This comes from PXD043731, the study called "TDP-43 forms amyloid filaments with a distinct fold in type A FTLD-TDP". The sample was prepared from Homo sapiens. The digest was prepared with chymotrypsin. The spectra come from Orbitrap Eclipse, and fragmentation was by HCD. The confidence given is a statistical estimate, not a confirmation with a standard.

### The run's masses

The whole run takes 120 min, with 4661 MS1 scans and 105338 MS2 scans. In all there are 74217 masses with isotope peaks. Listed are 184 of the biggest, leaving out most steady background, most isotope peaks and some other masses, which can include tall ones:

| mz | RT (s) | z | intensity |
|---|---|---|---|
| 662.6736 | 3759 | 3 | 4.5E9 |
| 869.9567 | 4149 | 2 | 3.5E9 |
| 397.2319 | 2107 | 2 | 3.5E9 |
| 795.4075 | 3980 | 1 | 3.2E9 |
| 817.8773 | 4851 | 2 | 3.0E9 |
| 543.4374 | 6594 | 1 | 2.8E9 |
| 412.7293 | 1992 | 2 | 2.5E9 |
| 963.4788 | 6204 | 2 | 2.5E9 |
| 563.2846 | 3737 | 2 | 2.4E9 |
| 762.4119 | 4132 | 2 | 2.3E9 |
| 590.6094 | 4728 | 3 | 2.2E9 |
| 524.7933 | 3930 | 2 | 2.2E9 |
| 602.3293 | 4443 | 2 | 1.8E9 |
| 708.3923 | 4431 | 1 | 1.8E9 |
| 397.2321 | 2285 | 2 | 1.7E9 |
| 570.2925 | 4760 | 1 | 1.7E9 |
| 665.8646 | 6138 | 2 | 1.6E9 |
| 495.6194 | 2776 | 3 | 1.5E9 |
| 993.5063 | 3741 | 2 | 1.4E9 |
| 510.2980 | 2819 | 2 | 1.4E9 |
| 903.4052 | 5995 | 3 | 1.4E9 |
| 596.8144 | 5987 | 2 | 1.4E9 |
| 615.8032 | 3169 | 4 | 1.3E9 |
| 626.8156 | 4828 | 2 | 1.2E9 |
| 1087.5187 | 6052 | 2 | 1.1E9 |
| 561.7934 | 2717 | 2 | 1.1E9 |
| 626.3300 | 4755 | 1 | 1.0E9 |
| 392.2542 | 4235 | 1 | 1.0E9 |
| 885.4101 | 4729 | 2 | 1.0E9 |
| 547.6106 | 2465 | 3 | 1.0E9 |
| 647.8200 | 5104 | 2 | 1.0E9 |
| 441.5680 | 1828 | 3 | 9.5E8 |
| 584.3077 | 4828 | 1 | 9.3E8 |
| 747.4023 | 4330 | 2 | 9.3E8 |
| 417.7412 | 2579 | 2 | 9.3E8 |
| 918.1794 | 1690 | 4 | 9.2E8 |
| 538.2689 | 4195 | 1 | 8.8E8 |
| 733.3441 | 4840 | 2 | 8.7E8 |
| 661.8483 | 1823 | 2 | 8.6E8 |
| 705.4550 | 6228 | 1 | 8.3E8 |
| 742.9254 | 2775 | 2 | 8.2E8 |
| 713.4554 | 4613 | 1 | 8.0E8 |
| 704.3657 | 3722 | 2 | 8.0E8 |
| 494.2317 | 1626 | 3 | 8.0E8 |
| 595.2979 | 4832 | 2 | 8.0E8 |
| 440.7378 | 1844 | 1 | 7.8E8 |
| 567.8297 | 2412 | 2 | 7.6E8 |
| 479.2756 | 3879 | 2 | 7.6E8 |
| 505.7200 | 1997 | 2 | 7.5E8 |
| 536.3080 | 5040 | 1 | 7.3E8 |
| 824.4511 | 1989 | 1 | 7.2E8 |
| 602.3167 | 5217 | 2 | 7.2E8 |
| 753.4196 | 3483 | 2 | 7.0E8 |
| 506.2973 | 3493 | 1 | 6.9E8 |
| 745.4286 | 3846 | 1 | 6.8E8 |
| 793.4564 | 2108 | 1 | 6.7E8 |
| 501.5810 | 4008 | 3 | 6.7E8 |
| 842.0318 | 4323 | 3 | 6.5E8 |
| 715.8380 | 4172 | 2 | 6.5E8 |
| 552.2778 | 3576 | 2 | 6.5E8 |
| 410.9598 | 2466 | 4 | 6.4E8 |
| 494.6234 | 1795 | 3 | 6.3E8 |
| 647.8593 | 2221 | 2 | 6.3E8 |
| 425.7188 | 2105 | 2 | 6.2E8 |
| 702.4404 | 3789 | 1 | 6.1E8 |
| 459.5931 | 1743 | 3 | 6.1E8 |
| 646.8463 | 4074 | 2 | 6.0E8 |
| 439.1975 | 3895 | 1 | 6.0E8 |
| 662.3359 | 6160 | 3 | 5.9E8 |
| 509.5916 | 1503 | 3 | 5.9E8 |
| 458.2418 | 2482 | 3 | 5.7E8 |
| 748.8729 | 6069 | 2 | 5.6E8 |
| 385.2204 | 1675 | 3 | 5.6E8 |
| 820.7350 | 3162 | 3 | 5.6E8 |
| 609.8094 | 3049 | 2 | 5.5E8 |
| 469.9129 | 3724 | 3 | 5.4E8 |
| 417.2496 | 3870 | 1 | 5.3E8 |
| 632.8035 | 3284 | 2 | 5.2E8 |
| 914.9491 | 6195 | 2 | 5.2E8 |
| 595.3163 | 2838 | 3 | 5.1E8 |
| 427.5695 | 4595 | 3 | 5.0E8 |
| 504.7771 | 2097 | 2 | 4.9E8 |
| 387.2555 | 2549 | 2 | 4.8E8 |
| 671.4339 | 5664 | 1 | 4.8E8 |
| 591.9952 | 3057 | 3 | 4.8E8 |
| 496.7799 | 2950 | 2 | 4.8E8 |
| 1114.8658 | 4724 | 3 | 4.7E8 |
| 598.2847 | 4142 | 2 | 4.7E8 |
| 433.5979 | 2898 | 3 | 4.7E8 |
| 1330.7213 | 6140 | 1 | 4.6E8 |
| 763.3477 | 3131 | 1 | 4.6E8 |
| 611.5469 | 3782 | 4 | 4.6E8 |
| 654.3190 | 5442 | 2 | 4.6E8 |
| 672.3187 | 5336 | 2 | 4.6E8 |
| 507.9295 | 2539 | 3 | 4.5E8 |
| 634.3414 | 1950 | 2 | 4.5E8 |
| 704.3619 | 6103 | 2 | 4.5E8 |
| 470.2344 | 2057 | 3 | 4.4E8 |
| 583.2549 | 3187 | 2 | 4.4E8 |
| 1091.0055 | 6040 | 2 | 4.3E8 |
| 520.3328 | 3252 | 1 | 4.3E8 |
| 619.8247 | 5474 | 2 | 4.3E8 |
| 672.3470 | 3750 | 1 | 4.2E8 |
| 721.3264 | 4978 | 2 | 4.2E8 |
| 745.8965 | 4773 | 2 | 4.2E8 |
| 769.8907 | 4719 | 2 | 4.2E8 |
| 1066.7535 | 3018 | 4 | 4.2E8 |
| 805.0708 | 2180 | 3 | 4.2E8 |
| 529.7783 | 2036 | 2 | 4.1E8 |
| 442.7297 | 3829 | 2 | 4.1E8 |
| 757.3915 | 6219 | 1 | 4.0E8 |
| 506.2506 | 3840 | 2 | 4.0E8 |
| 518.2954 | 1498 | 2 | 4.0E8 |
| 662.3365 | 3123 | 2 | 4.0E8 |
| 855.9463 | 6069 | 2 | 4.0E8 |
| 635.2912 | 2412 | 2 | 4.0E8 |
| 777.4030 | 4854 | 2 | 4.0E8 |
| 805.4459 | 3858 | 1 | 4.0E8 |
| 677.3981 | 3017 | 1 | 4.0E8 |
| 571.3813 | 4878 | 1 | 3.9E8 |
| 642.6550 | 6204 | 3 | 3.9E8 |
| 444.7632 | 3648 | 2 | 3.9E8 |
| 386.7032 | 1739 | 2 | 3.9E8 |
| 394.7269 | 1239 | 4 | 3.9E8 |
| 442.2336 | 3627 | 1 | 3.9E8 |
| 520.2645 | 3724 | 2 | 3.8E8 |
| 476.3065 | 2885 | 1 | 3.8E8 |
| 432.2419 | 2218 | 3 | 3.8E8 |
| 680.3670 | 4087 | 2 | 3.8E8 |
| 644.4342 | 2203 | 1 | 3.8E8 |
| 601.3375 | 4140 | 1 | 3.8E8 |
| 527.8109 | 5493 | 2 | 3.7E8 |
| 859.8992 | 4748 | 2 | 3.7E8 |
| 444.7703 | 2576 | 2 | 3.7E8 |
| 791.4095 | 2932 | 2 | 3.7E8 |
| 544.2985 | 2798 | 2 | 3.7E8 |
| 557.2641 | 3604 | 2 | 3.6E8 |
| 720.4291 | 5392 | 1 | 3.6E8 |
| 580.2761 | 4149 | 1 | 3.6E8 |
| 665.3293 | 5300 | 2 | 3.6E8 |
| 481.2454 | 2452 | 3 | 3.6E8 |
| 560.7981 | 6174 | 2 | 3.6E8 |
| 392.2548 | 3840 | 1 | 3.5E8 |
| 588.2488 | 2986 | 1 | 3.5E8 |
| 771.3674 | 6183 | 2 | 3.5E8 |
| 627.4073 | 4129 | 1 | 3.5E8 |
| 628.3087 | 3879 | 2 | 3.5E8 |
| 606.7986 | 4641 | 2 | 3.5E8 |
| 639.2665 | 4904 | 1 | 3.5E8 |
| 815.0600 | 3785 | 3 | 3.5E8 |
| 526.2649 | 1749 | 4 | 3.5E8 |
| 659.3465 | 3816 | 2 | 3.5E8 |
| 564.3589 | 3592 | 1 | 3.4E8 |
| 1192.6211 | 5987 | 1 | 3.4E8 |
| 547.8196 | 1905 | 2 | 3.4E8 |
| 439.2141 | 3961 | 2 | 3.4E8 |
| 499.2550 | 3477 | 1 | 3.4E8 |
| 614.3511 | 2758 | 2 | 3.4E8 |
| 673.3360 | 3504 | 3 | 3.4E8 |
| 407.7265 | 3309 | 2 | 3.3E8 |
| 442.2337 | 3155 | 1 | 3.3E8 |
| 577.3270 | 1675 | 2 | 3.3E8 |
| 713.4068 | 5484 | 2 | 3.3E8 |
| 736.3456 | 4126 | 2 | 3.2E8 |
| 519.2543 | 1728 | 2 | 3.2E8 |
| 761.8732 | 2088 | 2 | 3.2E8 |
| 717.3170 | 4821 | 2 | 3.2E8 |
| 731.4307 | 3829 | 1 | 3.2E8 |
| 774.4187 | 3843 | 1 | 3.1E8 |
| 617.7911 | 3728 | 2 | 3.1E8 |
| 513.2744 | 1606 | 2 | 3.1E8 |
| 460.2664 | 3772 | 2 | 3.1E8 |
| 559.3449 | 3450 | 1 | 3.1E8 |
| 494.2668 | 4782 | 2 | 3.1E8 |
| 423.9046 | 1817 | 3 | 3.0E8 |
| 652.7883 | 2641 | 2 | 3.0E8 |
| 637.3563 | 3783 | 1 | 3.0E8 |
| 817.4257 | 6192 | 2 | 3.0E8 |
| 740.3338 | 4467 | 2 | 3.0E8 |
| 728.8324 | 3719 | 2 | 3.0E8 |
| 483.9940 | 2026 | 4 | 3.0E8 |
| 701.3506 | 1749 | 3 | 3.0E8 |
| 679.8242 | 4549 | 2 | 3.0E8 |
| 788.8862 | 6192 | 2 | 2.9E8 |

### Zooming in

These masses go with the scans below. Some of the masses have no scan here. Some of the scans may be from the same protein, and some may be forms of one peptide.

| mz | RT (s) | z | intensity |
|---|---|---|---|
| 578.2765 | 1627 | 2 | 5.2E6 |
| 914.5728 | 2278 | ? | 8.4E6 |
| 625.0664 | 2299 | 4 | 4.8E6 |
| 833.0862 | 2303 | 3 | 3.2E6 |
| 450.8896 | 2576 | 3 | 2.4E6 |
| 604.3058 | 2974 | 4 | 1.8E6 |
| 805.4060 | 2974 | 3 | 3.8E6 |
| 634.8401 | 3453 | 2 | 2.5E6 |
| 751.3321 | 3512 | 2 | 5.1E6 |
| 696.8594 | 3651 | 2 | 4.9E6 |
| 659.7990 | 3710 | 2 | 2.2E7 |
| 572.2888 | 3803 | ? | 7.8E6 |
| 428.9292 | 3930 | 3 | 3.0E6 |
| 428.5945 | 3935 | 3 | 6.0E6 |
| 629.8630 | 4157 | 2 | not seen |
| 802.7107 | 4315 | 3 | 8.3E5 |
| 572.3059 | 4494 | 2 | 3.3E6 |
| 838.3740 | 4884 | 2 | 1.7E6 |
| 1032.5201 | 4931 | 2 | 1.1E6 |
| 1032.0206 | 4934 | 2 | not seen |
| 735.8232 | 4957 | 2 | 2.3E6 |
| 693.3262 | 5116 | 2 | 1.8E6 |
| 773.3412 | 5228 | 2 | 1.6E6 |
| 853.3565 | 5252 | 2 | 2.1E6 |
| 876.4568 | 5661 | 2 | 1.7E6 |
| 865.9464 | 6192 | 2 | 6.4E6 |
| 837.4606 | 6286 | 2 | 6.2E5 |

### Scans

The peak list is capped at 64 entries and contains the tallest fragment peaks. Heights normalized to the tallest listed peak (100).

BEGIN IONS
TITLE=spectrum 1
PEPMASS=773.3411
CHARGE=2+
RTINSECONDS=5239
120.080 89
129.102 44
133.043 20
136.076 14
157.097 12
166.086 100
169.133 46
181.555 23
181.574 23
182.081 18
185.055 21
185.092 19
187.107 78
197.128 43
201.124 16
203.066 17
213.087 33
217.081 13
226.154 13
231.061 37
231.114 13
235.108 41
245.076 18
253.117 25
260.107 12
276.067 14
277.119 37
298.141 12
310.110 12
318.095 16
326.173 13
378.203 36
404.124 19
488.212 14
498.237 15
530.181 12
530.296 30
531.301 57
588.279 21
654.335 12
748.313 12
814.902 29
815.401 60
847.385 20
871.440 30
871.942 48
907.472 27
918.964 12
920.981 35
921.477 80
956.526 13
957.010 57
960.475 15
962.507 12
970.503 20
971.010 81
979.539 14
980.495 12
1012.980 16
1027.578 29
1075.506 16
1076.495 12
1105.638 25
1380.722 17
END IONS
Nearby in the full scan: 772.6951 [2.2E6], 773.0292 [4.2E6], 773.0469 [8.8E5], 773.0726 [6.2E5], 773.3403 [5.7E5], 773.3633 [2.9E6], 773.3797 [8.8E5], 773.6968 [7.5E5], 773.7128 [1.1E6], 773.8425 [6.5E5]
Fragment assignments: 166.086 (y1 +F); 253.117 (y2 +S); 588.279 (b5); 748.313 (b6 +C[+57.0215]); 847.385 (b7 +V); 960.475 (b8 +I); 1075.506 (b9 +D); 235.108 (y2-18); 133.043 (a1); 120.080 (immonium F)
Likeliest peptide: C[+57.0215]KEAVC[+57.0215]VIDMSSF
P(correct): 99%

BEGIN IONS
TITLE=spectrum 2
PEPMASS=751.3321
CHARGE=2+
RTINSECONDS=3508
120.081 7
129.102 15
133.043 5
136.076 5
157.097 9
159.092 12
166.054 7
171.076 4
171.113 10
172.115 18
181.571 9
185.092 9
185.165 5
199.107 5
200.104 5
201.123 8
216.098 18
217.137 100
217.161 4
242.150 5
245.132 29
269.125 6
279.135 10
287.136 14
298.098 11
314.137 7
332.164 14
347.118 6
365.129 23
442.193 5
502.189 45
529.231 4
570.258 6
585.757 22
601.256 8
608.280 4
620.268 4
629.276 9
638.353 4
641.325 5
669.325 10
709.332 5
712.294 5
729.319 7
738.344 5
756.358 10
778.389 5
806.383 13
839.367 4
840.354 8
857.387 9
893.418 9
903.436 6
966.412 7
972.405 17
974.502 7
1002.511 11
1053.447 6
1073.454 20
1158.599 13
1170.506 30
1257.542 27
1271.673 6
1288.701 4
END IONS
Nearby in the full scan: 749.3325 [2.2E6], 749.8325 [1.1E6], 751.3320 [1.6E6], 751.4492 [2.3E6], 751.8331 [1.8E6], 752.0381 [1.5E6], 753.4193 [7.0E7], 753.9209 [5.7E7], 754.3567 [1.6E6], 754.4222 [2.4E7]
Fragment assignments: 365.129 (y2 +C[+57.0215]W); 502.189 (y3 +H); 601.256 (y4 +V); 729.319 (y5 +Q); 857.387 (y6 +Q); 972.405 (y7 +D); 1073.454 (y8 +T); 1170.506 (y9 +P); 585.757 (y9^2); 1257.542 (y10 +S); 629.276 (y10^2); 245.132 (b2 +MI); 332.164 (b3 +S); 347.118 (y2-18); 712.294 (y5-17); 840.354 (y6-17); 620.268 (y10-18^2); 217.137 (a2); 157.097 (internal SP-28); 171.113 (internal PT-28); 185.092 (internal SP); 199.107 (internal PT); 201.123 (internal IS); 298.098 (internal HC[+57.0215]); 314.137 (internal PTD); 442.193 (internal PTDQ); 570.258 (internal PTDQQ); 669.325 (internal PTDQQV); 133.043 (immonium C(cam)); 159.092 (immonium W)
Likeliest peptide: MISPTDQQVHC[+57.0215]W
P(correct): 99%

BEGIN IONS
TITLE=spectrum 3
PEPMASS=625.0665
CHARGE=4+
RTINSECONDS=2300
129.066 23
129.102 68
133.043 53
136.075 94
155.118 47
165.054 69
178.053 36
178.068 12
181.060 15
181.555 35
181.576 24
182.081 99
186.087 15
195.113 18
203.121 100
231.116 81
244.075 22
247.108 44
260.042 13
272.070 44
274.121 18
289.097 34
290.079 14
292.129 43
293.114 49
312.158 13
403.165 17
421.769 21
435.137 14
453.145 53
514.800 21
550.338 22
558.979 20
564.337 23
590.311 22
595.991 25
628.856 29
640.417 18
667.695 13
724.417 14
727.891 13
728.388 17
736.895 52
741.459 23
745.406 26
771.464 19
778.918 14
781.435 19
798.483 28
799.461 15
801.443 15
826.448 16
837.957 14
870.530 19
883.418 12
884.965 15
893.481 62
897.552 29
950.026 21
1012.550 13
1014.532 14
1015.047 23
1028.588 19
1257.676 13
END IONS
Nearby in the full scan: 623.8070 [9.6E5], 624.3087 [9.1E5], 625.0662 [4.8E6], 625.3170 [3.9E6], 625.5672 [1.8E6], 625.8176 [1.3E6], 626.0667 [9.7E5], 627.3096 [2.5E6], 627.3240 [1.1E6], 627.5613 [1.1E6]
Fragment assignments: 182.081 (y1 +Y); 231.116 (b2 +VM); 771.464 (b7); 870.530 (b8 +V); 1028.588 (b10 +TG); 514.800 (b10^2); 564.337 (b11^2 +V); 628.856 (b12^2 +E); 736.895 (b14^2 +TD); 893.481 (b17^2 +KGQ); 595.991 (b17^3); 950.026 (b18^2 +I); 1014.532 (b19^2 +E); 292.129 (y2-18); 293.114 (y2-17); 453.145 (y3-17); 727.891 (b14-18^2); 728.388 (b14-17^2); 884.965 (b17-17^2); 203.121 (a2); 186.087 (internal GQ); 272.070 (internal EC[+57.0215]-18); 289.097 (internal C[+57.0215]Q); 290.079 (internal EC[+57.0215]); 403.165 (internal IEC[+57.0215]); 133.043 (immonium C(cam)); 136.075 (immonium Y)
Likeliest peptide: VMVKKGQVTGVETDKGQIEC[+57.0215]QY
P(correct): 99%

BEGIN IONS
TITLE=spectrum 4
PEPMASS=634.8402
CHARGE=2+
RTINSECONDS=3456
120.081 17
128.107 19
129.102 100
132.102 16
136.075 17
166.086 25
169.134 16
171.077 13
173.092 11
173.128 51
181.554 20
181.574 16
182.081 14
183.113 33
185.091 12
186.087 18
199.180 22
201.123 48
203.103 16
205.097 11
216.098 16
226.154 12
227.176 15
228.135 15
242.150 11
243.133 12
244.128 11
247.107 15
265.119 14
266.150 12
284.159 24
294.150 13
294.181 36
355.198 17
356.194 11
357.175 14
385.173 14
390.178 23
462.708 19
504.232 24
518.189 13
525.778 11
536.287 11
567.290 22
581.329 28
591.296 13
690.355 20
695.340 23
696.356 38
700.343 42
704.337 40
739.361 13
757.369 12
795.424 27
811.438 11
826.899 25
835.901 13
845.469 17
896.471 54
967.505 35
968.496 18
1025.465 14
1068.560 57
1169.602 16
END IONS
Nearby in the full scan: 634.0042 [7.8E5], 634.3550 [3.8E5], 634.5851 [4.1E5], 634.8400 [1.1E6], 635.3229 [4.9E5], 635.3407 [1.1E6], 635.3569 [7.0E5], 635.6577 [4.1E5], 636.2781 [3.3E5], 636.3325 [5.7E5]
Fragment assignments: 166.086 (y1 +F); 294.181 (y2 +K); 581.329 (y5 +TSV); 696.356 (y6 +D); 795.424 (y7 +V); 896.471 (y8 +T); 967.505 (y9 +A); 1068.560 (y10 +T); 1169.602 (y11 +T); 201.123 (b2 +VT); 525.778 (y10-18^2); 183.113 (b2-18); 284.159 (b3-18); 355.198 (b4-18); 173.128 (a2); 120.081 (immonium F)
Likeliest peptide: VTTATVDTSVKF
P(correct): 99%

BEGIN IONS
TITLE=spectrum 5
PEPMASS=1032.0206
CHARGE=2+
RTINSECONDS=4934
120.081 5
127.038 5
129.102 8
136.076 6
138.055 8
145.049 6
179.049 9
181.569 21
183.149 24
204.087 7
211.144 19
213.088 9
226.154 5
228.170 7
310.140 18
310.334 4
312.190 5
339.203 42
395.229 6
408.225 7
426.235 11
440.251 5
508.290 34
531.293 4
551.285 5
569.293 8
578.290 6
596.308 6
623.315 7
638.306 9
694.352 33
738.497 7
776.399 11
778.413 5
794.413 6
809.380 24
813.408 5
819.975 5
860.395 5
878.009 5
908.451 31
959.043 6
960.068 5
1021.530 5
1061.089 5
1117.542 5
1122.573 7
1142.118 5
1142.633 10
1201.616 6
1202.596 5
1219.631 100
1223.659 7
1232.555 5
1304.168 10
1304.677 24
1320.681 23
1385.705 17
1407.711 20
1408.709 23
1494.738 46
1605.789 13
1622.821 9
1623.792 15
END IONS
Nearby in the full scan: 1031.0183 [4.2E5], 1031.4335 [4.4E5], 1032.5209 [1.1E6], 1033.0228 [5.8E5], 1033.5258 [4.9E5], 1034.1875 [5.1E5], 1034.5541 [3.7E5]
Fragment assignments: 508.290 (y4); 623.315 (y5 +D); 694.352 (y6 +A); 809.380 (y7 +D); 908.451 (y8 +V); 1021.530 (y9 +I); 1122.573 (y10 +T); 1219.631 (y11 +P); 1320.681 (y12 +T); 1407.711 (y13 +S); 1494.738 (y14 +S); 569.293 (b5); 1201.616 (y11-18); 1202.596 (y11-17); 1605.789 (y15-17); 213.088 (b2-18); 310.140 (b3-18); 551.285 (b5-18); 183.149 (internal PL-28); 211.144 (internal PL); 312.190 (internal TPL); 339.203 (internal PLQ); 426.235 (internal PLQS); 440.251 (internal TPLQ); 136.076 (immonium Y); 1408.709 (y13 13C)
Likeliest peptide: ETPLQSSTPTIVDADGRIY
P(correct): 99%

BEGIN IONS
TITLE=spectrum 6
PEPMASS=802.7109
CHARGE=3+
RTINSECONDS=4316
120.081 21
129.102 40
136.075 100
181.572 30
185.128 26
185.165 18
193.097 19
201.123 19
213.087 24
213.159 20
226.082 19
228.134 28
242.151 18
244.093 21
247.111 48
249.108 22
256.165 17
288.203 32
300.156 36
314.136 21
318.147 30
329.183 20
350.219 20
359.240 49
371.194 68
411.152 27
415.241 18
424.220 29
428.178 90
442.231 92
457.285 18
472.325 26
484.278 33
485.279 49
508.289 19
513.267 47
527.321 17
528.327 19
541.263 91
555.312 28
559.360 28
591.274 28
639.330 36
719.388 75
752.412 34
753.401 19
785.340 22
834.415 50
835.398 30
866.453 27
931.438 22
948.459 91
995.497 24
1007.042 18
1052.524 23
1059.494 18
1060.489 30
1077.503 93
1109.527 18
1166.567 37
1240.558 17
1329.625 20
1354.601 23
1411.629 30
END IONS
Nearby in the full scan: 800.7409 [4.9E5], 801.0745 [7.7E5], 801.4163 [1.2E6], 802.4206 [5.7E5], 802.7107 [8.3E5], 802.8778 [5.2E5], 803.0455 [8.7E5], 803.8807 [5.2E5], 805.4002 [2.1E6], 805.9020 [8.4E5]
Fragment assignments: 288.203 (y2 +RL); 359.240 (y3 +A); 472.325 (y4 +I); 559.360 (y5 +S); 719.388 (y6 +C[+57.0215]); 834.415 (y7 +D); 948.459 (y8 +N); 1077.503 (y9 +E); 1240.558 (y10 +Y); 1354.601 (y12 +GG); 1411.629 (y13 +G); 213.159 (b2 +IV); 350.219 (b3 +H); 508.289 (b5 +TG); 639.330 (b6 +M); 752.412 (b7 +L); 866.453 (b8 +N); 995.497 (b9 +E); 1052.524 (b10 +G); 1166.567 (b12 +GG); 1329.625 (b13 +Y); 931.438 (y8-17); 1059.494 (y9-18); 185.165 (a2); 185.128 (internal IA); 201.123 (internal SI); 226.082 (internal NE-18); 228.134 (internal LN); 244.093 (internal NE); 136.075 (immonium Y)
Likeliest peptide: IVHTGMLNEGGGYENDC[+57.0215]SIARL
P(correct): 99%

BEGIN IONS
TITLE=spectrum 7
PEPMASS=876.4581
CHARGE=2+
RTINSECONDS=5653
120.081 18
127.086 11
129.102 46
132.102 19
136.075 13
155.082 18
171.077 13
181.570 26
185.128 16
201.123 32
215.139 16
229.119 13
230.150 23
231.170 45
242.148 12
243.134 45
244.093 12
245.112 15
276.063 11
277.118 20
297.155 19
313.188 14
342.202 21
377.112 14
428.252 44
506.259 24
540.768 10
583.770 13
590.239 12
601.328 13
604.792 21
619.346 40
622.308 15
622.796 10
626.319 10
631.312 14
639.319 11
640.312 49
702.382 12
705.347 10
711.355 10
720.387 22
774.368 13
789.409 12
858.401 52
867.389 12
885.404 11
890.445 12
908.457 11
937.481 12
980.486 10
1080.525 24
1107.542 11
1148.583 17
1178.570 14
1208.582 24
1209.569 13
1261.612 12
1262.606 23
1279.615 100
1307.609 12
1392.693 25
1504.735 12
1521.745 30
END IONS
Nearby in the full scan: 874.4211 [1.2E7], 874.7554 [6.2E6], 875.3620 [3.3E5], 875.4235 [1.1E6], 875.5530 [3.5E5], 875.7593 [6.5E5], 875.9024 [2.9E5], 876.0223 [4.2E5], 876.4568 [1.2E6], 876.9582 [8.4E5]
Fragment assignments: 132.102 (y1 +L); 231.170 (y2 +V); 230.150 (b2 +TK); 506.259 (b4 +FE); 619.346 (b5 +I); 720.387 (b6 +T); 1080.525 (b10); 540.768 (b10^2); 1208.582 (b11 +Q); 604.792 (b11^2); 1279.615 (b12 +A); 640.312 (b12^2); 1392.693 (b13 +L); 1521.745 (b14 +E); 342.202 (y3-18); 601.328 (b5-18); 702.382 (b6-18); 789.409 (b7-18); 1261.612 (b12-18); 1262.606 (b12-17); 631.312 (b12-18^2); 1504.735 (b14-17); 185.128 (internal AL); 201.123 (internal EV-28); 215.139 (internal IT); 229.119 (internal EV); 243.134 (internal EI); 244.093 (internal DQ); 277.118 (internal FE); 313.188 (internal QAL); 120.081 (immonium F)
Likeliest peptide: TKFEITSTGDQALEVL
P(correct): 99%

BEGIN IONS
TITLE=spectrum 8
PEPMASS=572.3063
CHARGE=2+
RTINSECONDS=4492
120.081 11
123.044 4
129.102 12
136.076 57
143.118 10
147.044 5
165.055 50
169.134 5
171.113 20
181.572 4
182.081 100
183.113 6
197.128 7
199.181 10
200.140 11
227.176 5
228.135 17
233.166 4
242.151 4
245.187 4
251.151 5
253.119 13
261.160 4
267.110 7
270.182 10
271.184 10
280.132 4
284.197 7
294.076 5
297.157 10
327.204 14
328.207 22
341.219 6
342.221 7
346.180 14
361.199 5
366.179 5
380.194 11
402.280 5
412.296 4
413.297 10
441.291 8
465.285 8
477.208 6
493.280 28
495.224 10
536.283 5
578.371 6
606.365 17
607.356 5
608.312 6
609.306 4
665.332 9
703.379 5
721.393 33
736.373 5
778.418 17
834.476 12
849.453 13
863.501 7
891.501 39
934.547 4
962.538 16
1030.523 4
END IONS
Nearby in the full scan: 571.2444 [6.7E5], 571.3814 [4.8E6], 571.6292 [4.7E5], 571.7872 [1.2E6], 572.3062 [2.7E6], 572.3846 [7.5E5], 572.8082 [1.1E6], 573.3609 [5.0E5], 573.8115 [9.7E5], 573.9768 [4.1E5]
Fragment assignments: 182.081 (y1 +Y); 253.119 (y2 +A); 1030.523 (y9); 227.176 (b2 +II); 493.280 (b4 +EH); 606.365 (b5 +I); 721.393 (b6 +D); 361.199 (b6^2); 834.476 (b7 +L); 891.501 (b8 +G); 962.538 (b9 +A); 703.379 (b6-18); 199.181 (a2); 465.285 (a4); 578.371 (a5); 863.501 (a8); 143.118 (internal LG-28); 171.113 (internal LG); 242.151 (internal LGA); 251.151 (internal HI); 267.110 (internal EH); 366.179 (internal HID); 380.194 (internal IEH); 495.224 (internal EHID); 136.076 (immonium Y)
Likeliest peptide: IIEHIDLGAY
P(correct): 99%

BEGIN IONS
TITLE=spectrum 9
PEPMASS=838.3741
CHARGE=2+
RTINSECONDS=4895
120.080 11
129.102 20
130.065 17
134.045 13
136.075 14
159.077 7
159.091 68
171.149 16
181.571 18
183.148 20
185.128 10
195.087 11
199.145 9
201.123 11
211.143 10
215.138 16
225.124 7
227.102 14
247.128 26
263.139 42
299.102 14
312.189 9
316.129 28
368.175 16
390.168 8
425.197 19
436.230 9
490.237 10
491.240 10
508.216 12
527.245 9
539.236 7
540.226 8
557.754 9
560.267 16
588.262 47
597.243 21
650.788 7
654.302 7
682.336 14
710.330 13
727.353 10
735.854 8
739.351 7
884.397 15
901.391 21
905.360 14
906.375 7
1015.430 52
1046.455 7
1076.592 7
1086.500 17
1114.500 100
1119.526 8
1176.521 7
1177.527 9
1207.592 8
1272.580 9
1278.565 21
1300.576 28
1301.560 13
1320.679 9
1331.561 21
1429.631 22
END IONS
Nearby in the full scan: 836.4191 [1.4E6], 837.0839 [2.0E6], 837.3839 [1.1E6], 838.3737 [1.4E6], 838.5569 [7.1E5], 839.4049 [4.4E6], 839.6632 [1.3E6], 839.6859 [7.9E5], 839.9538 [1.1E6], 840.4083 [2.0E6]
Fragment assignments: 134.045 (y1 +D); 247.128 (y2 +L); 368.175 (b3 +MVH); 425.197 (b4 +G); 588.262 (b5 +Y); 901.391 (b8 +PSE); 1015.430 (b9 +N); 508.216 (b9^2); 1114.500 (b10 +V); 557.754 (b10^2); 1300.576 (b11 +W); 650.788 (b11^2); 1429.631 (b12 +E); 560.267 (a5); 1086.500 (a10); 1272.580 (a11); 195.087 (internal HG); 316.129 (internal WE); 527.245 (internal PSENV); 136.075 (immonium Y); 159.091 (immonium W)
Likeliest peptide: MVHGYPSENVWELD
P(correct): 99%

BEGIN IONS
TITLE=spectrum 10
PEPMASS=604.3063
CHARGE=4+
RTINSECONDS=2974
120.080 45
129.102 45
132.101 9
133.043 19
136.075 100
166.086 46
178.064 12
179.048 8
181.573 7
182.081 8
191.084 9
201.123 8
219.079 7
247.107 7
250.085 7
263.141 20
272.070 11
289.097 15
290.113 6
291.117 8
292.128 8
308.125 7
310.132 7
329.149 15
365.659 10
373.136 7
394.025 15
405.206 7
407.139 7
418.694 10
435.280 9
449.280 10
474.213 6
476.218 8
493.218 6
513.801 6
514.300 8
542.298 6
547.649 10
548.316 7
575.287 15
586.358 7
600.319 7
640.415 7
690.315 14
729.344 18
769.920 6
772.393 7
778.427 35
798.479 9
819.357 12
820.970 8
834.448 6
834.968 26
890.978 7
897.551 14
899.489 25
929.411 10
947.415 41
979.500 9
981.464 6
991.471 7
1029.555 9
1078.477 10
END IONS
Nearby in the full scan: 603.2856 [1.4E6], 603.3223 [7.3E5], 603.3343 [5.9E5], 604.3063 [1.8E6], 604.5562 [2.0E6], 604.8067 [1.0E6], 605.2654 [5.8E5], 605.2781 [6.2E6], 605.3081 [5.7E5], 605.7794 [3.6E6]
Fragment assignments: 166.086 (y1 +F); 329.149 (y2 +Y); 640.415 (b6); 798.479 (b8 +TG); 897.551 (b9 +V); 449.280 (b9^2); 513.801 (b10^2 +E); 778.427 (b15^2); 834.968 (b16^2 +I); 899.489 (b17^2 +E); 979.500 (b18^2 +C[+57.0215]); 890.978 (b17-17^2); 201.123 (internal VT); 289.097 (internal C[+57.0215]Q); 292.128 (internal QY); 120.080 (immonium F); 133.043 (immonium C(cam)); 136.075 (immonium Y); 514.300 (b10^2 13C)
Likeliest peptide: VKKGQVTGVETDKGQIEC[+57.0215]QYF
P(correct): 99%

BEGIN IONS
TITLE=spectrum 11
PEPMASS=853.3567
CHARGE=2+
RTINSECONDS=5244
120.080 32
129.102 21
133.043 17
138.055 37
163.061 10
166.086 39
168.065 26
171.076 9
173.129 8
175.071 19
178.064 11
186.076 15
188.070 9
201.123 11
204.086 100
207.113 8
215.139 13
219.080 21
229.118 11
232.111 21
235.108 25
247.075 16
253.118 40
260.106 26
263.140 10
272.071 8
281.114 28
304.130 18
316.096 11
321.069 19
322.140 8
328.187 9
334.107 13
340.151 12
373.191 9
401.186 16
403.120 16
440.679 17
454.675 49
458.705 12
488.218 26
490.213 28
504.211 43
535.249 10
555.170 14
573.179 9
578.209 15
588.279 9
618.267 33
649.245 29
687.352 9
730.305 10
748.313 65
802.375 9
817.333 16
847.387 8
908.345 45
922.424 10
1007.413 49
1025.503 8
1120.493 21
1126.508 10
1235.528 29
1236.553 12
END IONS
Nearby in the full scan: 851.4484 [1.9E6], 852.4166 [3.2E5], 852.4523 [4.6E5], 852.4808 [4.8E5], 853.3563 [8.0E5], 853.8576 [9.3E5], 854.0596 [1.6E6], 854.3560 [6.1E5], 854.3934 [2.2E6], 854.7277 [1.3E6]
Against scan 1, the neutral mass is about 160.03 Da heavier. Shared peaks include scan 1's y1 and y2. Shifted by that mass: scan 1's b5 to 748.313 (b6 here), b6 to 908.345 (b7 here), b7 to 1007.413 (b8 here), b8 to 1120.493 (b9 here), b9 to 1235.528 (b10 here).
Fragment assignments: 166.086 (y1 +F); 253.118 (y2 +S); 340.151 (y3 +S); 321.069 (b2 +C[+57.0215]C[+57.0215]); 578.209 (b4 +KE); 649.245 (b5 +A); 748.313 (b6 +V); 908.345 (b7 +C[+57.0215]); 454.675 (b7^2); 1007.413 (b8 +V); 504.211 (b8^2); 1120.493 (b9 +I); 1235.528 (b10 +D); 618.267 (b10^2); 235.108 (y2-18); 322.140 (y3-18); 730.305 (b6-18); 133.043 (a1); 175.071 (internal SS); 201.123 (internal ID-28); 219.080 (internal MS); 229.118 (internal ID); 232.111 (internal VC[+57.0215]-28); 247.075 (internal DM); 260.106 (internal VC[+57.0215]); 316.096 (internal DMS-18); 328.187 (internal VID); 334.107 (internal DMS); 373.191 (internal C[+57.0215]VI); 488.218 (internal C[+57.0215]VID); 120.080 (immonium F)
Likeliest peptide: C[+57.0215]C[+57.0215]KEAVC[+57.0215]VIDMSSF
P(correct): 99%

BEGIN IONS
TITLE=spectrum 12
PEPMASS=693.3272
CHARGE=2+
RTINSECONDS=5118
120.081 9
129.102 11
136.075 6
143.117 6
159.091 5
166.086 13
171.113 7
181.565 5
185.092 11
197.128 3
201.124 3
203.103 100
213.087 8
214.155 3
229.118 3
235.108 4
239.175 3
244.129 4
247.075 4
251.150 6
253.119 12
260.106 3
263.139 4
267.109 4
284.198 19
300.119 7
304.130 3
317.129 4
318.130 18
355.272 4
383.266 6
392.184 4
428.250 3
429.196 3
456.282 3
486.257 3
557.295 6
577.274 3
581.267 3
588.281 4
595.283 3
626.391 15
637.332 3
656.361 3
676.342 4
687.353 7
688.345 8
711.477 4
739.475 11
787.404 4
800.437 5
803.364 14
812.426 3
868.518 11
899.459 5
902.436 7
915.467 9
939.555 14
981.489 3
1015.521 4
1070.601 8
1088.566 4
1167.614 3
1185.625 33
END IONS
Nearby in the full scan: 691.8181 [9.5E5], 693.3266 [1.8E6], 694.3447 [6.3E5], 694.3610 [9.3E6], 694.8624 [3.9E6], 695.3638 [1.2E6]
Against scan 1, the neutral mass is about 160.03 Da lighter. Shared peaks include that scan's y1 and y2. Moved by the same mass: that scan's b5 to 428.250 (b4 here), b6 to 588.281 (b5 here), b7 to 687.353 (b6 here), b8 to 800.437 (b7 here), b9 to 915.467 (b8 here).
Fragment assignments: 166.086 (y1 +F); 253.119 (y2 +S); 428.250 (b4); 588.281 (b5 +C[+57.0215]); 687.353 (b6 +V); 800.437 (b7 +I); 915.467 (b8 +D); 235.108 (y2-18); 120.081 (immonium F)
Likeliest peptide: KEAVC[+57.0215]VIDMSSF
P(correct): 90%

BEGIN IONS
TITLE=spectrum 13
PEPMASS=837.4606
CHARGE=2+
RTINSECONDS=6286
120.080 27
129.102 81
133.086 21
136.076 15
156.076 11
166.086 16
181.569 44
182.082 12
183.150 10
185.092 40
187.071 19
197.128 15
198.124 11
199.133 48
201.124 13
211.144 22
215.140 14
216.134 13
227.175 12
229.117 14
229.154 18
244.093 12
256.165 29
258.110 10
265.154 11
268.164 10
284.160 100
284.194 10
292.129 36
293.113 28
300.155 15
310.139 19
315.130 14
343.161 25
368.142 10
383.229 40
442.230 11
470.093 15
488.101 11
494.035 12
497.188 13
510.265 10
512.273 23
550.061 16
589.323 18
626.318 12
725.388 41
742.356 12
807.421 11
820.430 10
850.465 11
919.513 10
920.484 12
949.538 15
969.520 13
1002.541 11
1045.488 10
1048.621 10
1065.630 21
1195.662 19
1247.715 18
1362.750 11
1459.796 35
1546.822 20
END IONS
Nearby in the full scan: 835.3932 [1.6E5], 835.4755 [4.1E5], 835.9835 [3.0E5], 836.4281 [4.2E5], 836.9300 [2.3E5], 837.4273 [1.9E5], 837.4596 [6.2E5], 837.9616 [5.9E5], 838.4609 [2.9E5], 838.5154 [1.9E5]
Fragment assignments: 182.082 (y1 +Y); 310.139 (y2 +Q); 850.465 (y7); 949.538 (y8 +V); 1048.621 (y9 +V); 185.092 (b2 +[+42.0106]-AA); 284.160 (b3 +V); 383.229 (b4 +V); 512.273 (b5 +E); 626.318 (b6 +N); 725.388 (b7 +V); 1065.630 (b10 +VKL); 292.129 (y2-18); 293.113 (y2-17); 807.421 (b8-17); 256.165 (a3); 300.155 (internal LGE); 315.130 (internal GEQ); 343.161 (internal VEN); 442.230 (internal VVEN); 136.076 (immonium Y)
Likeliest peptide: [+42.0106]-AAVVENVVKLLGEQY
P(correct): 99%

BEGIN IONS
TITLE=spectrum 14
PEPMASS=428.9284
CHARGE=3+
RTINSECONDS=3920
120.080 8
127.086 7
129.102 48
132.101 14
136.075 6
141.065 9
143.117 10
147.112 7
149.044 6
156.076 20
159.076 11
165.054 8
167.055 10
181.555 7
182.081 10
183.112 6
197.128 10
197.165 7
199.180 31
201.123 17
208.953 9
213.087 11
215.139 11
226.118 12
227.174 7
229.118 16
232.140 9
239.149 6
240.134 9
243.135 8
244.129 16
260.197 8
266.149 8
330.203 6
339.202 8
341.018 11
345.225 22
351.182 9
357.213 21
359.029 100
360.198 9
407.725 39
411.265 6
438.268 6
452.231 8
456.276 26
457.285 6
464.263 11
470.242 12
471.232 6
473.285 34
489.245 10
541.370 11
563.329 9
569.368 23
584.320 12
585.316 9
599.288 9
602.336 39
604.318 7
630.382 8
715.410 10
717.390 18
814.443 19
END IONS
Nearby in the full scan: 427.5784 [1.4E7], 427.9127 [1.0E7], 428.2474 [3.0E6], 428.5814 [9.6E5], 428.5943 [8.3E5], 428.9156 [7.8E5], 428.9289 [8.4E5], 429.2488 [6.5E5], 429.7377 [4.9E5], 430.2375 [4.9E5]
Fragment assignments: 132.101 (y1 +L); 345.225 (y3 +GR); 473.285 (y4 +Q); 602.336 (y5 +E); 715.410 (y6 +L); 244.129 (b2 +KD); 357.213 (b3 +I); 456.276 (b4 +V); 569.368 (b5 +L); 584.320 (y5-18); 226.118 (b2-18); 339.202 (b3-18); 438.268 (b4-18); 541.370 (a5); 471.232 (internal EQGR)
Likeliest peptide: KDIVLLEQGRL as its M+1 isotope
P(correct): 99%

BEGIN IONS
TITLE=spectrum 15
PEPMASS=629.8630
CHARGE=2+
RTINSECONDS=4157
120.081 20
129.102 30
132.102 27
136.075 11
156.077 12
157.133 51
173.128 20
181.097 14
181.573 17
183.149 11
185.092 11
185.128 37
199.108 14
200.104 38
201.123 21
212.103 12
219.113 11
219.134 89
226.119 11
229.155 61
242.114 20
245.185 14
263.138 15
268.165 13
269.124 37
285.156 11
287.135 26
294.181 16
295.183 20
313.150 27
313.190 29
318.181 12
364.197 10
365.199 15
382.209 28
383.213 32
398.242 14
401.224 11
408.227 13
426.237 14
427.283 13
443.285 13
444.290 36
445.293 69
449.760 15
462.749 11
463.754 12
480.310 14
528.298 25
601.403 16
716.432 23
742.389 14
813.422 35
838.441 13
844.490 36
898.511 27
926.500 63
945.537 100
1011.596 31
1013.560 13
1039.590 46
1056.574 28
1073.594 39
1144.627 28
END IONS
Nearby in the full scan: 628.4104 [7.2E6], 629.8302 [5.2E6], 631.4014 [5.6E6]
Fragment assignments: 132.102 (y1 +L); 219.134 (y2 +S); 601.403 (y5 +RLI); 716.432 (y6 +D); 844.490 (y7 +Q); 945.537 (y8 +T); 1073.594 (y9 +Q); 1144.627 (y10 +A); 185.128 (b2 +LA); 313.190 (b3 +Q); 813.422 (b7); 926.500 (b8 +L); 463.754 (b8^2); 1039.590 (b9 +I); 201.123 (y2-18); 1056.574 (y9-17); 528.298 (y9-18^2); 157.133 (a2); 898.511 (a8); 1011.596 (a9); 200.104 (internal AQ)
Likeliest peptide: LAQTQDRLISL as its M+1 isotope
P(correct): 99%

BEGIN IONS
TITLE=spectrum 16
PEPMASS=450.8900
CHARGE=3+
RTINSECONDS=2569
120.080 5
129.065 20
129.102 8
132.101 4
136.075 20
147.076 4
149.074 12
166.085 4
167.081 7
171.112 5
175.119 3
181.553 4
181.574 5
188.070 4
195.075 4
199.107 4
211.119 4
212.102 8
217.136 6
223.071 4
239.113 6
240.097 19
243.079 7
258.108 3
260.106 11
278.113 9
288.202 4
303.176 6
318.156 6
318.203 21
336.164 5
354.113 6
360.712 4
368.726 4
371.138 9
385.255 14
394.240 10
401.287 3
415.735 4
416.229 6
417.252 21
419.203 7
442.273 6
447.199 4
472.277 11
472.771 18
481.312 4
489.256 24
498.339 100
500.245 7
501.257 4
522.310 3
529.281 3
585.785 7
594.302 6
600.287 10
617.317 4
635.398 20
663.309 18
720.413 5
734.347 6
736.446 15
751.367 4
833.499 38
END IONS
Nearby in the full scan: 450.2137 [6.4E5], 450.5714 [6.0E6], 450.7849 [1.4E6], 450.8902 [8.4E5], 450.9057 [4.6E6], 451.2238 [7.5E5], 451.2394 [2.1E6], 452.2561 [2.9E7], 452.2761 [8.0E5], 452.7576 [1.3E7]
Fragment assignments: 489.256 (y4); 617.317 (y5 +Q); 594.302 (y10^2); 663.309 (b5); 734.347 (b6 +A); 600.287 (y5-17); 336.164 (y6-17^2); 585.785 (y10-17^2); 136.075 (immonium Y)
Likeliest peptide: YDRLDAQGARW
P(correct): 90%

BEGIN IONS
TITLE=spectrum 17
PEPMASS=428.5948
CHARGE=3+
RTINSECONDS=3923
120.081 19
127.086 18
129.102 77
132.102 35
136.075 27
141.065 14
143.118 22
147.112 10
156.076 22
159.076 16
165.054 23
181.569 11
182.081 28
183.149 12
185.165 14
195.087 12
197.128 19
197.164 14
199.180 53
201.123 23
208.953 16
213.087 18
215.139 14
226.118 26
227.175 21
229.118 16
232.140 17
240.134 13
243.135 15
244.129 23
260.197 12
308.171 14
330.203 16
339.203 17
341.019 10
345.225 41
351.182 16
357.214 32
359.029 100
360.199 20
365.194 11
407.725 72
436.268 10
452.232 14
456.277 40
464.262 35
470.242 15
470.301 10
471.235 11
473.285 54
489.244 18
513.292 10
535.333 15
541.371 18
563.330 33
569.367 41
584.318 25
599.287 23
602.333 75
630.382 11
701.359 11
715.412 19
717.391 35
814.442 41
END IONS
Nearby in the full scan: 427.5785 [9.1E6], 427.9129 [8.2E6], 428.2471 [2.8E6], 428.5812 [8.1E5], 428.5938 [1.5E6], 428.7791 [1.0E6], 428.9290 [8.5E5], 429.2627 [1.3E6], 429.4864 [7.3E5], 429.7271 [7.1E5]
Fragment assignments: 132.102 (y1 +L); 345.225 (y3 +GR); 473.285 (y4 +Q); 602.333 (y5 +E); 715.412 (y6 +L); 244.129 (b2 +KD); 357.214 (b3 +I); 456.277 (b4 +V); 569.367 (b5 +L); 584.318 (y5-18); 226.118 (b2-18); 339.203 (b3-18); 541.371 (a5); 471.235 (internal EQGR)
Likeliest peptide: KDIVLLEQGRL
P(correct): 99%

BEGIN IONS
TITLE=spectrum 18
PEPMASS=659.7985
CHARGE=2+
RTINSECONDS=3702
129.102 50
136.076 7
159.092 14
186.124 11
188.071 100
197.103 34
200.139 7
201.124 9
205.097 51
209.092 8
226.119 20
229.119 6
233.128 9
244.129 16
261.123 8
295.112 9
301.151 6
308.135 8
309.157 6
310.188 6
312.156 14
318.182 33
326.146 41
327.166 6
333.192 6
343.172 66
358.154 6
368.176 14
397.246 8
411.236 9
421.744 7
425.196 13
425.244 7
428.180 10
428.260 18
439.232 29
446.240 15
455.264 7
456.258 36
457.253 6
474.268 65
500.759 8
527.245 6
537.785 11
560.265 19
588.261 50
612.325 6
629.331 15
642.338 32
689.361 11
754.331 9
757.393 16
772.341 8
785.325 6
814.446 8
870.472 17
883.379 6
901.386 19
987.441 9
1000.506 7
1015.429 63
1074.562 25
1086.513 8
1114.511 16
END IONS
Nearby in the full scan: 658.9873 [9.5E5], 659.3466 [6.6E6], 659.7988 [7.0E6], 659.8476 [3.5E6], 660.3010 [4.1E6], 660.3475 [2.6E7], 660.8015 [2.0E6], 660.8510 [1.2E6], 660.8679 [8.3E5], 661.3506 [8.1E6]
Against scan 9, the neutral mass is about 357.15 Da lighter. Shared peaks include scan 9's b3, b4, b5, b8 and b9.
Fragment assignments: 205.097 (y1 +W); 368.176 (b3 +MVH); 425.196 (b4 +G); 588.261 (b5 +Y); 772.341 (b7 +PS); 901.386 (b8 +E); 1015.429 (b9 +N); 754.331 (b7-18); 883.379 (b8-18); 560.265 (a5); 987.441 (a9); 358.154 (internal HGY); 428.180 (internal PSEN); 527.245 (internal PSENV); 136.076 (immonium Y); 159.092 (immonium W)
Likeliest peptide: MVHGYPSENVW
P(correct): 99%

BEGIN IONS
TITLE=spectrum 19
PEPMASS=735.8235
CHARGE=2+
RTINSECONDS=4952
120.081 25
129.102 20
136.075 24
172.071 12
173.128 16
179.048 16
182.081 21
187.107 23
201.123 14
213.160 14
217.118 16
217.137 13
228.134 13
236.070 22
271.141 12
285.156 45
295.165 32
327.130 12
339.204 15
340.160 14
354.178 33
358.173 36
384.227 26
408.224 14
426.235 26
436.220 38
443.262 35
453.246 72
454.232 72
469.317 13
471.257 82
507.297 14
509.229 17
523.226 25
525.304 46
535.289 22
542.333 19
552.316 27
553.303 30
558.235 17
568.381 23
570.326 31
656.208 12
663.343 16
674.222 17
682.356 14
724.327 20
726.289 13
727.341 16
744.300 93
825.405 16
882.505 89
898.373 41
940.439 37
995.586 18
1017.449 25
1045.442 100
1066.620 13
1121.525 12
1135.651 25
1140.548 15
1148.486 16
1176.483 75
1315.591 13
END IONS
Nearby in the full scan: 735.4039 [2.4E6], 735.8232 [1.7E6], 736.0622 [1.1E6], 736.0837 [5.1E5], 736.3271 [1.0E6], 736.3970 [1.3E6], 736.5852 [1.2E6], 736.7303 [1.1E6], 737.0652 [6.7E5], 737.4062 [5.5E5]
Fragment assignments: 182.081 (y1 +Y); 295.165 (y2 +L); 558.235 (b5); 744.300 (b7 +GE); 898.373 (b9 +PG); 1045.442 (b10 +F); 523.226 (b10^2); 1176.483 (b11 +M); 726.289 (b7-18); 1017.449 (a10); 1148.486 (a11); 340.160 (internal THT); 120.081 (immonium F); 136.075 (immonium Y)
Likeliest peptide: SMTHTGEPGFMLY
P(correct): 99%

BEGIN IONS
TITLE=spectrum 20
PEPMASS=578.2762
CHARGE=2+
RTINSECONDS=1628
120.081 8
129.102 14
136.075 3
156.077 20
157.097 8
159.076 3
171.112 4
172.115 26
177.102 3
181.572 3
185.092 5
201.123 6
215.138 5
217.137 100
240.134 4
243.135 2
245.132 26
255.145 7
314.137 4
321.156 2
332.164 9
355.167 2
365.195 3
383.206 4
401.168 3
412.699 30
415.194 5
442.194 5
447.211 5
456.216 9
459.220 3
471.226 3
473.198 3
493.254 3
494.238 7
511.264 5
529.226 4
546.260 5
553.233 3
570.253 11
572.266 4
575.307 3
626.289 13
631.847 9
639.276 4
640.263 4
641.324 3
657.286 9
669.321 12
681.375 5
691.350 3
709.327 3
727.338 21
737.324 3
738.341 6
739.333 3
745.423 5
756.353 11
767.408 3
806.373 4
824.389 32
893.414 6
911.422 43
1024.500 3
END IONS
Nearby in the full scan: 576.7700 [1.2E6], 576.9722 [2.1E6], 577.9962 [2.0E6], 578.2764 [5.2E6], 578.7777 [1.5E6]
Compared with scan 2, this peptide measures about 346.11 Da lighter. Shared peaks include scan 2's b2 and b3. Shifted by that mass: that scan's y3 to 156.077 (y1 here), y4 to 255.145 (y2 here), y5 to 383.206 (y3 here), y6 to 511.264 (y4 here), y7 to 626.289 (y5 here).
Fragment assignments: 156.077 (y1 +H); 255.145 (y2 +V); 383.206 (y3 +Q); 511.264 (y4 +Q); 626.289 (y5 +D); 727.338 (y6 +T); 824.389 (y7 +P); 412.699 (y7^2); 911.422 (y8 +S); 456.216 (y8^2); 1024.500 (y9 +I); 245.132 (b2 +MI); 332.164 (b3 +S); 365.195 (y3-18); 493.254 (y4-18); 494.238 (y4-17); 709.327 (y6-18); 355.167 (y6-18^2); 806.373 (y7-18); 893.414 (y8-18); 447.211 (y8-18^2); 217.137 (a2); 157.097 (internal SP-28); 185.092 (internal SP); 201.123 (internal IS); 314.137 (internal PTD); 401.168 (internal SPTD); 442.194 (internal PTDQ); 473.198 (internal TDQQ); 570.253 (internal PTDQQ); 669.321 (internal PTDQQV)
Likeliest peptide: MISPTDQQVH
P(correct): 99%

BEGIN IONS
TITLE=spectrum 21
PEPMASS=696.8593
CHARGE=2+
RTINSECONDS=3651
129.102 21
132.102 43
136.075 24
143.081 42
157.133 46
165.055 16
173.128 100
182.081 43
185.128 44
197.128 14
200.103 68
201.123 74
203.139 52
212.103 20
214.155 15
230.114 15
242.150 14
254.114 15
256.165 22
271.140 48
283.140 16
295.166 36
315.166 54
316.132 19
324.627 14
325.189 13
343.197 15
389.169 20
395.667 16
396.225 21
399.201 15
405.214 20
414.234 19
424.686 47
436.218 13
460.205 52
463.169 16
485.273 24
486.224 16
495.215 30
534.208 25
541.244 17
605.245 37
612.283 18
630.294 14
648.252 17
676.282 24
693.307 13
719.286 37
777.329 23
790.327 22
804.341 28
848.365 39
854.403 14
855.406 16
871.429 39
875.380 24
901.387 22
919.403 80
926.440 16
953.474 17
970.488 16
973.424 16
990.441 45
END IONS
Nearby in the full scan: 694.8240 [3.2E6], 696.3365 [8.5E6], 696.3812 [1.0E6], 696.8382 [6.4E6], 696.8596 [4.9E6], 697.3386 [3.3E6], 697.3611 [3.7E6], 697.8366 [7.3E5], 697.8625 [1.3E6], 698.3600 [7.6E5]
Fragment assignments: 182.081 (y1 +Y); 295.166 (y2 +I); 185.128 (b2 +AL); 256.165 (b3 +A); 343.197 (b4 +S); 414.234 (b5 +A); 485.273 (b6 +A); 871.429 (b10); 970.488 (b11 +V); 405.214 (y3-18); 325.189 (b4-18); 396.225 (b5-18); 854.403 (b10-17); 953.474 (b11-17); 157.133 (a2); 212.103 (internal ASA-18); 230.114 (internal ASA); 271.140 (internal NGV); 399.201 (internal QNGV); 136.075 (immonium Y)
Likeliest peptide: ALASAASQNGVQIY
P(correct): 99%
Probable second peptide in the scan: SINPAM[+15.9949]M[+15.9949]AAAQAAL/2 at m/z 696.34, with 132.102 (y1); 201.123 (b2); 203.139 (y2); 315.166 (b3); 630.294 (b6); 777.329 (b7); 848.365 (b8); 919.403 (b9); 990.441 (b10)

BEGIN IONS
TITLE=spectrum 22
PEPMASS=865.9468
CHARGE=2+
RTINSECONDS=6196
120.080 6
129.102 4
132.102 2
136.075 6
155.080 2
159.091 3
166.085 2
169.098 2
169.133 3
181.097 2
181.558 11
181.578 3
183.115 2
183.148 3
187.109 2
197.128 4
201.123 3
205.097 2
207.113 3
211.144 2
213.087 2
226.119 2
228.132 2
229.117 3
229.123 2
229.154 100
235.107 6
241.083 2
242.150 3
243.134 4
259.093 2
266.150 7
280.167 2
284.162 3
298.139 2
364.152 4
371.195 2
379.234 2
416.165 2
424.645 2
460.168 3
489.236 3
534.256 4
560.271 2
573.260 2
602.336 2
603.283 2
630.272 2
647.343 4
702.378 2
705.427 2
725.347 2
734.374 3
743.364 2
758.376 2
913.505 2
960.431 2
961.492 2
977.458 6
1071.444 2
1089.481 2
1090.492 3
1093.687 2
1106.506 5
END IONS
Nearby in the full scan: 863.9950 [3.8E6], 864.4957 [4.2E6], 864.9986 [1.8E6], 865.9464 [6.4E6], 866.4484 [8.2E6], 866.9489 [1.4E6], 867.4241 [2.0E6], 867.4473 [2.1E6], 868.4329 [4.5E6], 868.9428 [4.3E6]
Fragment assignments: 132.102 (y1 +L); 229.154 (y2 +P); 235.107 (b2 +AY); 364.152 (b3 +E); 534.256 (b5 +LG); 647.343 (b6 +L); 734.374 (b7 +S); 977.458 (b9 +NE); 1106.506 (b10 +E); 211.144 (y2-18); 960.431 (b9-17); 1089.481 (b10-17); 207.113 (a2); 169.098 (internal VS-18); 169.133 (internal PV-28); 183.115 (internal LS-18); 187.109 (internal VS); 197.128 (internal PV); 201.123 (internal LS); 241.083 (internal EE-18); 243.134 (internal EL); 259.093 (internal EE); 266.150 (internal PVS-18); 284.162 (internal PVS); 460.168 (internal SNEE); 136.075 (immonium Y)
Likeliest peptide: AYELGLSNEEPVSIPL
P(correct): 99%

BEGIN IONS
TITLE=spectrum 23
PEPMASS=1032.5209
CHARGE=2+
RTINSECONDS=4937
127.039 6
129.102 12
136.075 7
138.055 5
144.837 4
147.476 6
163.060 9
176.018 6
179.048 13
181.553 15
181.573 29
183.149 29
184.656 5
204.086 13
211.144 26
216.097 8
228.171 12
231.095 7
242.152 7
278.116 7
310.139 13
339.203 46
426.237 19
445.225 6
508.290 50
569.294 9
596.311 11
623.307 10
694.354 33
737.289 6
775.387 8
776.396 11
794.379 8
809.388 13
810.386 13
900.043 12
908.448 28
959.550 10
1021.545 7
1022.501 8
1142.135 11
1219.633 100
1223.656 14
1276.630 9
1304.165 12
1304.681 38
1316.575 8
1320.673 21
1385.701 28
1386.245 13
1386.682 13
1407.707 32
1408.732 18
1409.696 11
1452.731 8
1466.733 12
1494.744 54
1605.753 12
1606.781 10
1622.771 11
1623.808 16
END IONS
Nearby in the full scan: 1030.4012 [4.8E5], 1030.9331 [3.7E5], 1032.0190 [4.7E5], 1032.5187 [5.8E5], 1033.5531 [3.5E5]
Fragment assignments: 508.290 (y4); 623.307 (y5 +D); 694.354 (y6 +A); 809.388 (y7 +D); 908.448 (y8 +V); 1021.545 (y9 +I); 1219.633 (y11 +PT); 1320.673 (y12 +T); 1407.707 (y13 +S); 1494.744 (y14 +S); 1622.771 (y15 +Q); 231.095 (b2 +ET); 569.294 (b5 +PLQ); 1605.753 (y15-17); 310.139 (b3-18); 183.149 (internal PL-28); 211.144 (internal PL); 216.097 (internal QS); 242.152 (internal LQ); 339.203 (internal PLQ); 426.237 (internal PLQS); 136.075 (immonium Y); 810.386 (y7 13C)
Likeliest peptide: ETPLQSSTPTIVDADGRIY as its M+1 isotope
P(correct): 99%

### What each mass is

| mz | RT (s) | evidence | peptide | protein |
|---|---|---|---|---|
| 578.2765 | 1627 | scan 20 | MISPTDQQVH | PDPR |
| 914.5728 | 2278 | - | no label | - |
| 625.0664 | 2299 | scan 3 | VMVKKGQVTGVETDKGQIEC[+57.0215]QY | PDPR |
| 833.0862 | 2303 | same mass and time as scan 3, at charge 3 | VMVKKGQVTGVETDKGQIEC[+57.0215]QY | PDPR |
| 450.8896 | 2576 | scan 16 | YDRLDAQGARW | PDPR |
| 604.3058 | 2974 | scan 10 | VKKGQVTGVETDKGQIEC[+57.0215]QYF | PDPR |
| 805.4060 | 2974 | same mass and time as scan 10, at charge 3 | VKKGQVTGVETDKGQIEC[+57.0215]QYF | PDPR |
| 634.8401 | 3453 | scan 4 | VTTATVDTSVKF | SIPA1L2 |
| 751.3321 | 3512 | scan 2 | MISPTDQQVHC[+57.0215]W | PDPR |
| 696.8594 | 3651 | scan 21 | ALASAASQNGVQIY | PDPR |
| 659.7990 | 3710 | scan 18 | MVHGYPSENVW | PDPR |
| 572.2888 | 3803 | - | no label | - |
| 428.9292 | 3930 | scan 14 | KDIVLLEQGRL as its M+1 isotope | PDPR |
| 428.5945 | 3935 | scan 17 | KDIVLLEQGRL | PDPR |
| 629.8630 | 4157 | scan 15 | LAQTQDRLISL as its M+1 isotope | PDPR |
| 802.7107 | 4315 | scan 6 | IVHTGMLNEGGGYENDC[+57.0215]SIARL | PDPR |
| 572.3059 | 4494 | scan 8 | IIEHIDLGAY | SIPA1L2 |
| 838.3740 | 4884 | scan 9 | MVHGYPSENVWELD | PDPR |
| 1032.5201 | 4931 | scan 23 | ETPLQSSTPTIVDADGRIY as its M+1 isotope | PDPR |
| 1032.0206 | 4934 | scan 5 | ETPLQSSTPTIVDADGRIY | PDPR |
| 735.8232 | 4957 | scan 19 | SMTHTGEPGFMLY | PDPR |
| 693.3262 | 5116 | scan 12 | KEAVC[+57.0215]VIDMSSF | PDPR |
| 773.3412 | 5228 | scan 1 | C[+57.0215]KEAVC[+57.0215]VIDMSSF | PDPR |
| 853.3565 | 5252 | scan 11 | C[+57.0215]C[+57.0215]KEAVC[+57.0215]VIDMSSF | PDPR |
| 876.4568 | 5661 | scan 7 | TKFEITSTGDQALEVL | PDPR |
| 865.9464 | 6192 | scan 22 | AYELGLSNEEPVSIPL | PDPR |
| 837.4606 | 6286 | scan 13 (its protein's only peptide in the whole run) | [+42.0106]-AAVVENVVKLLGEQY | DPF2 (rests on one peptide) |

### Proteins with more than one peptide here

- Scans 1, 2, 3, 5, 6, 7, 9, 10, 11, 12, 14, 15, 16, 17, 18, 19, 20, 21, 22 and 23: 18 peptides of Pyruvate dehydrogenase phosphatase regulatory subunit, mitochondrial (PDPR, Q8NCN5). These scans cover residues 67-77, 130-140, 194-207, 215-237, 245-260, 274-292, 403-416, 463-473, 516-545, 560-581, 588-599 and 668-680 of its 879 residues.
- Scans 4 and 8: 2 peptides of Signal-induced proliferation-associated 1-like protein 2 (SIPA1L2, Q9P2F8). These scans cover residues 476-485 and 817-828 of its 1722 residues.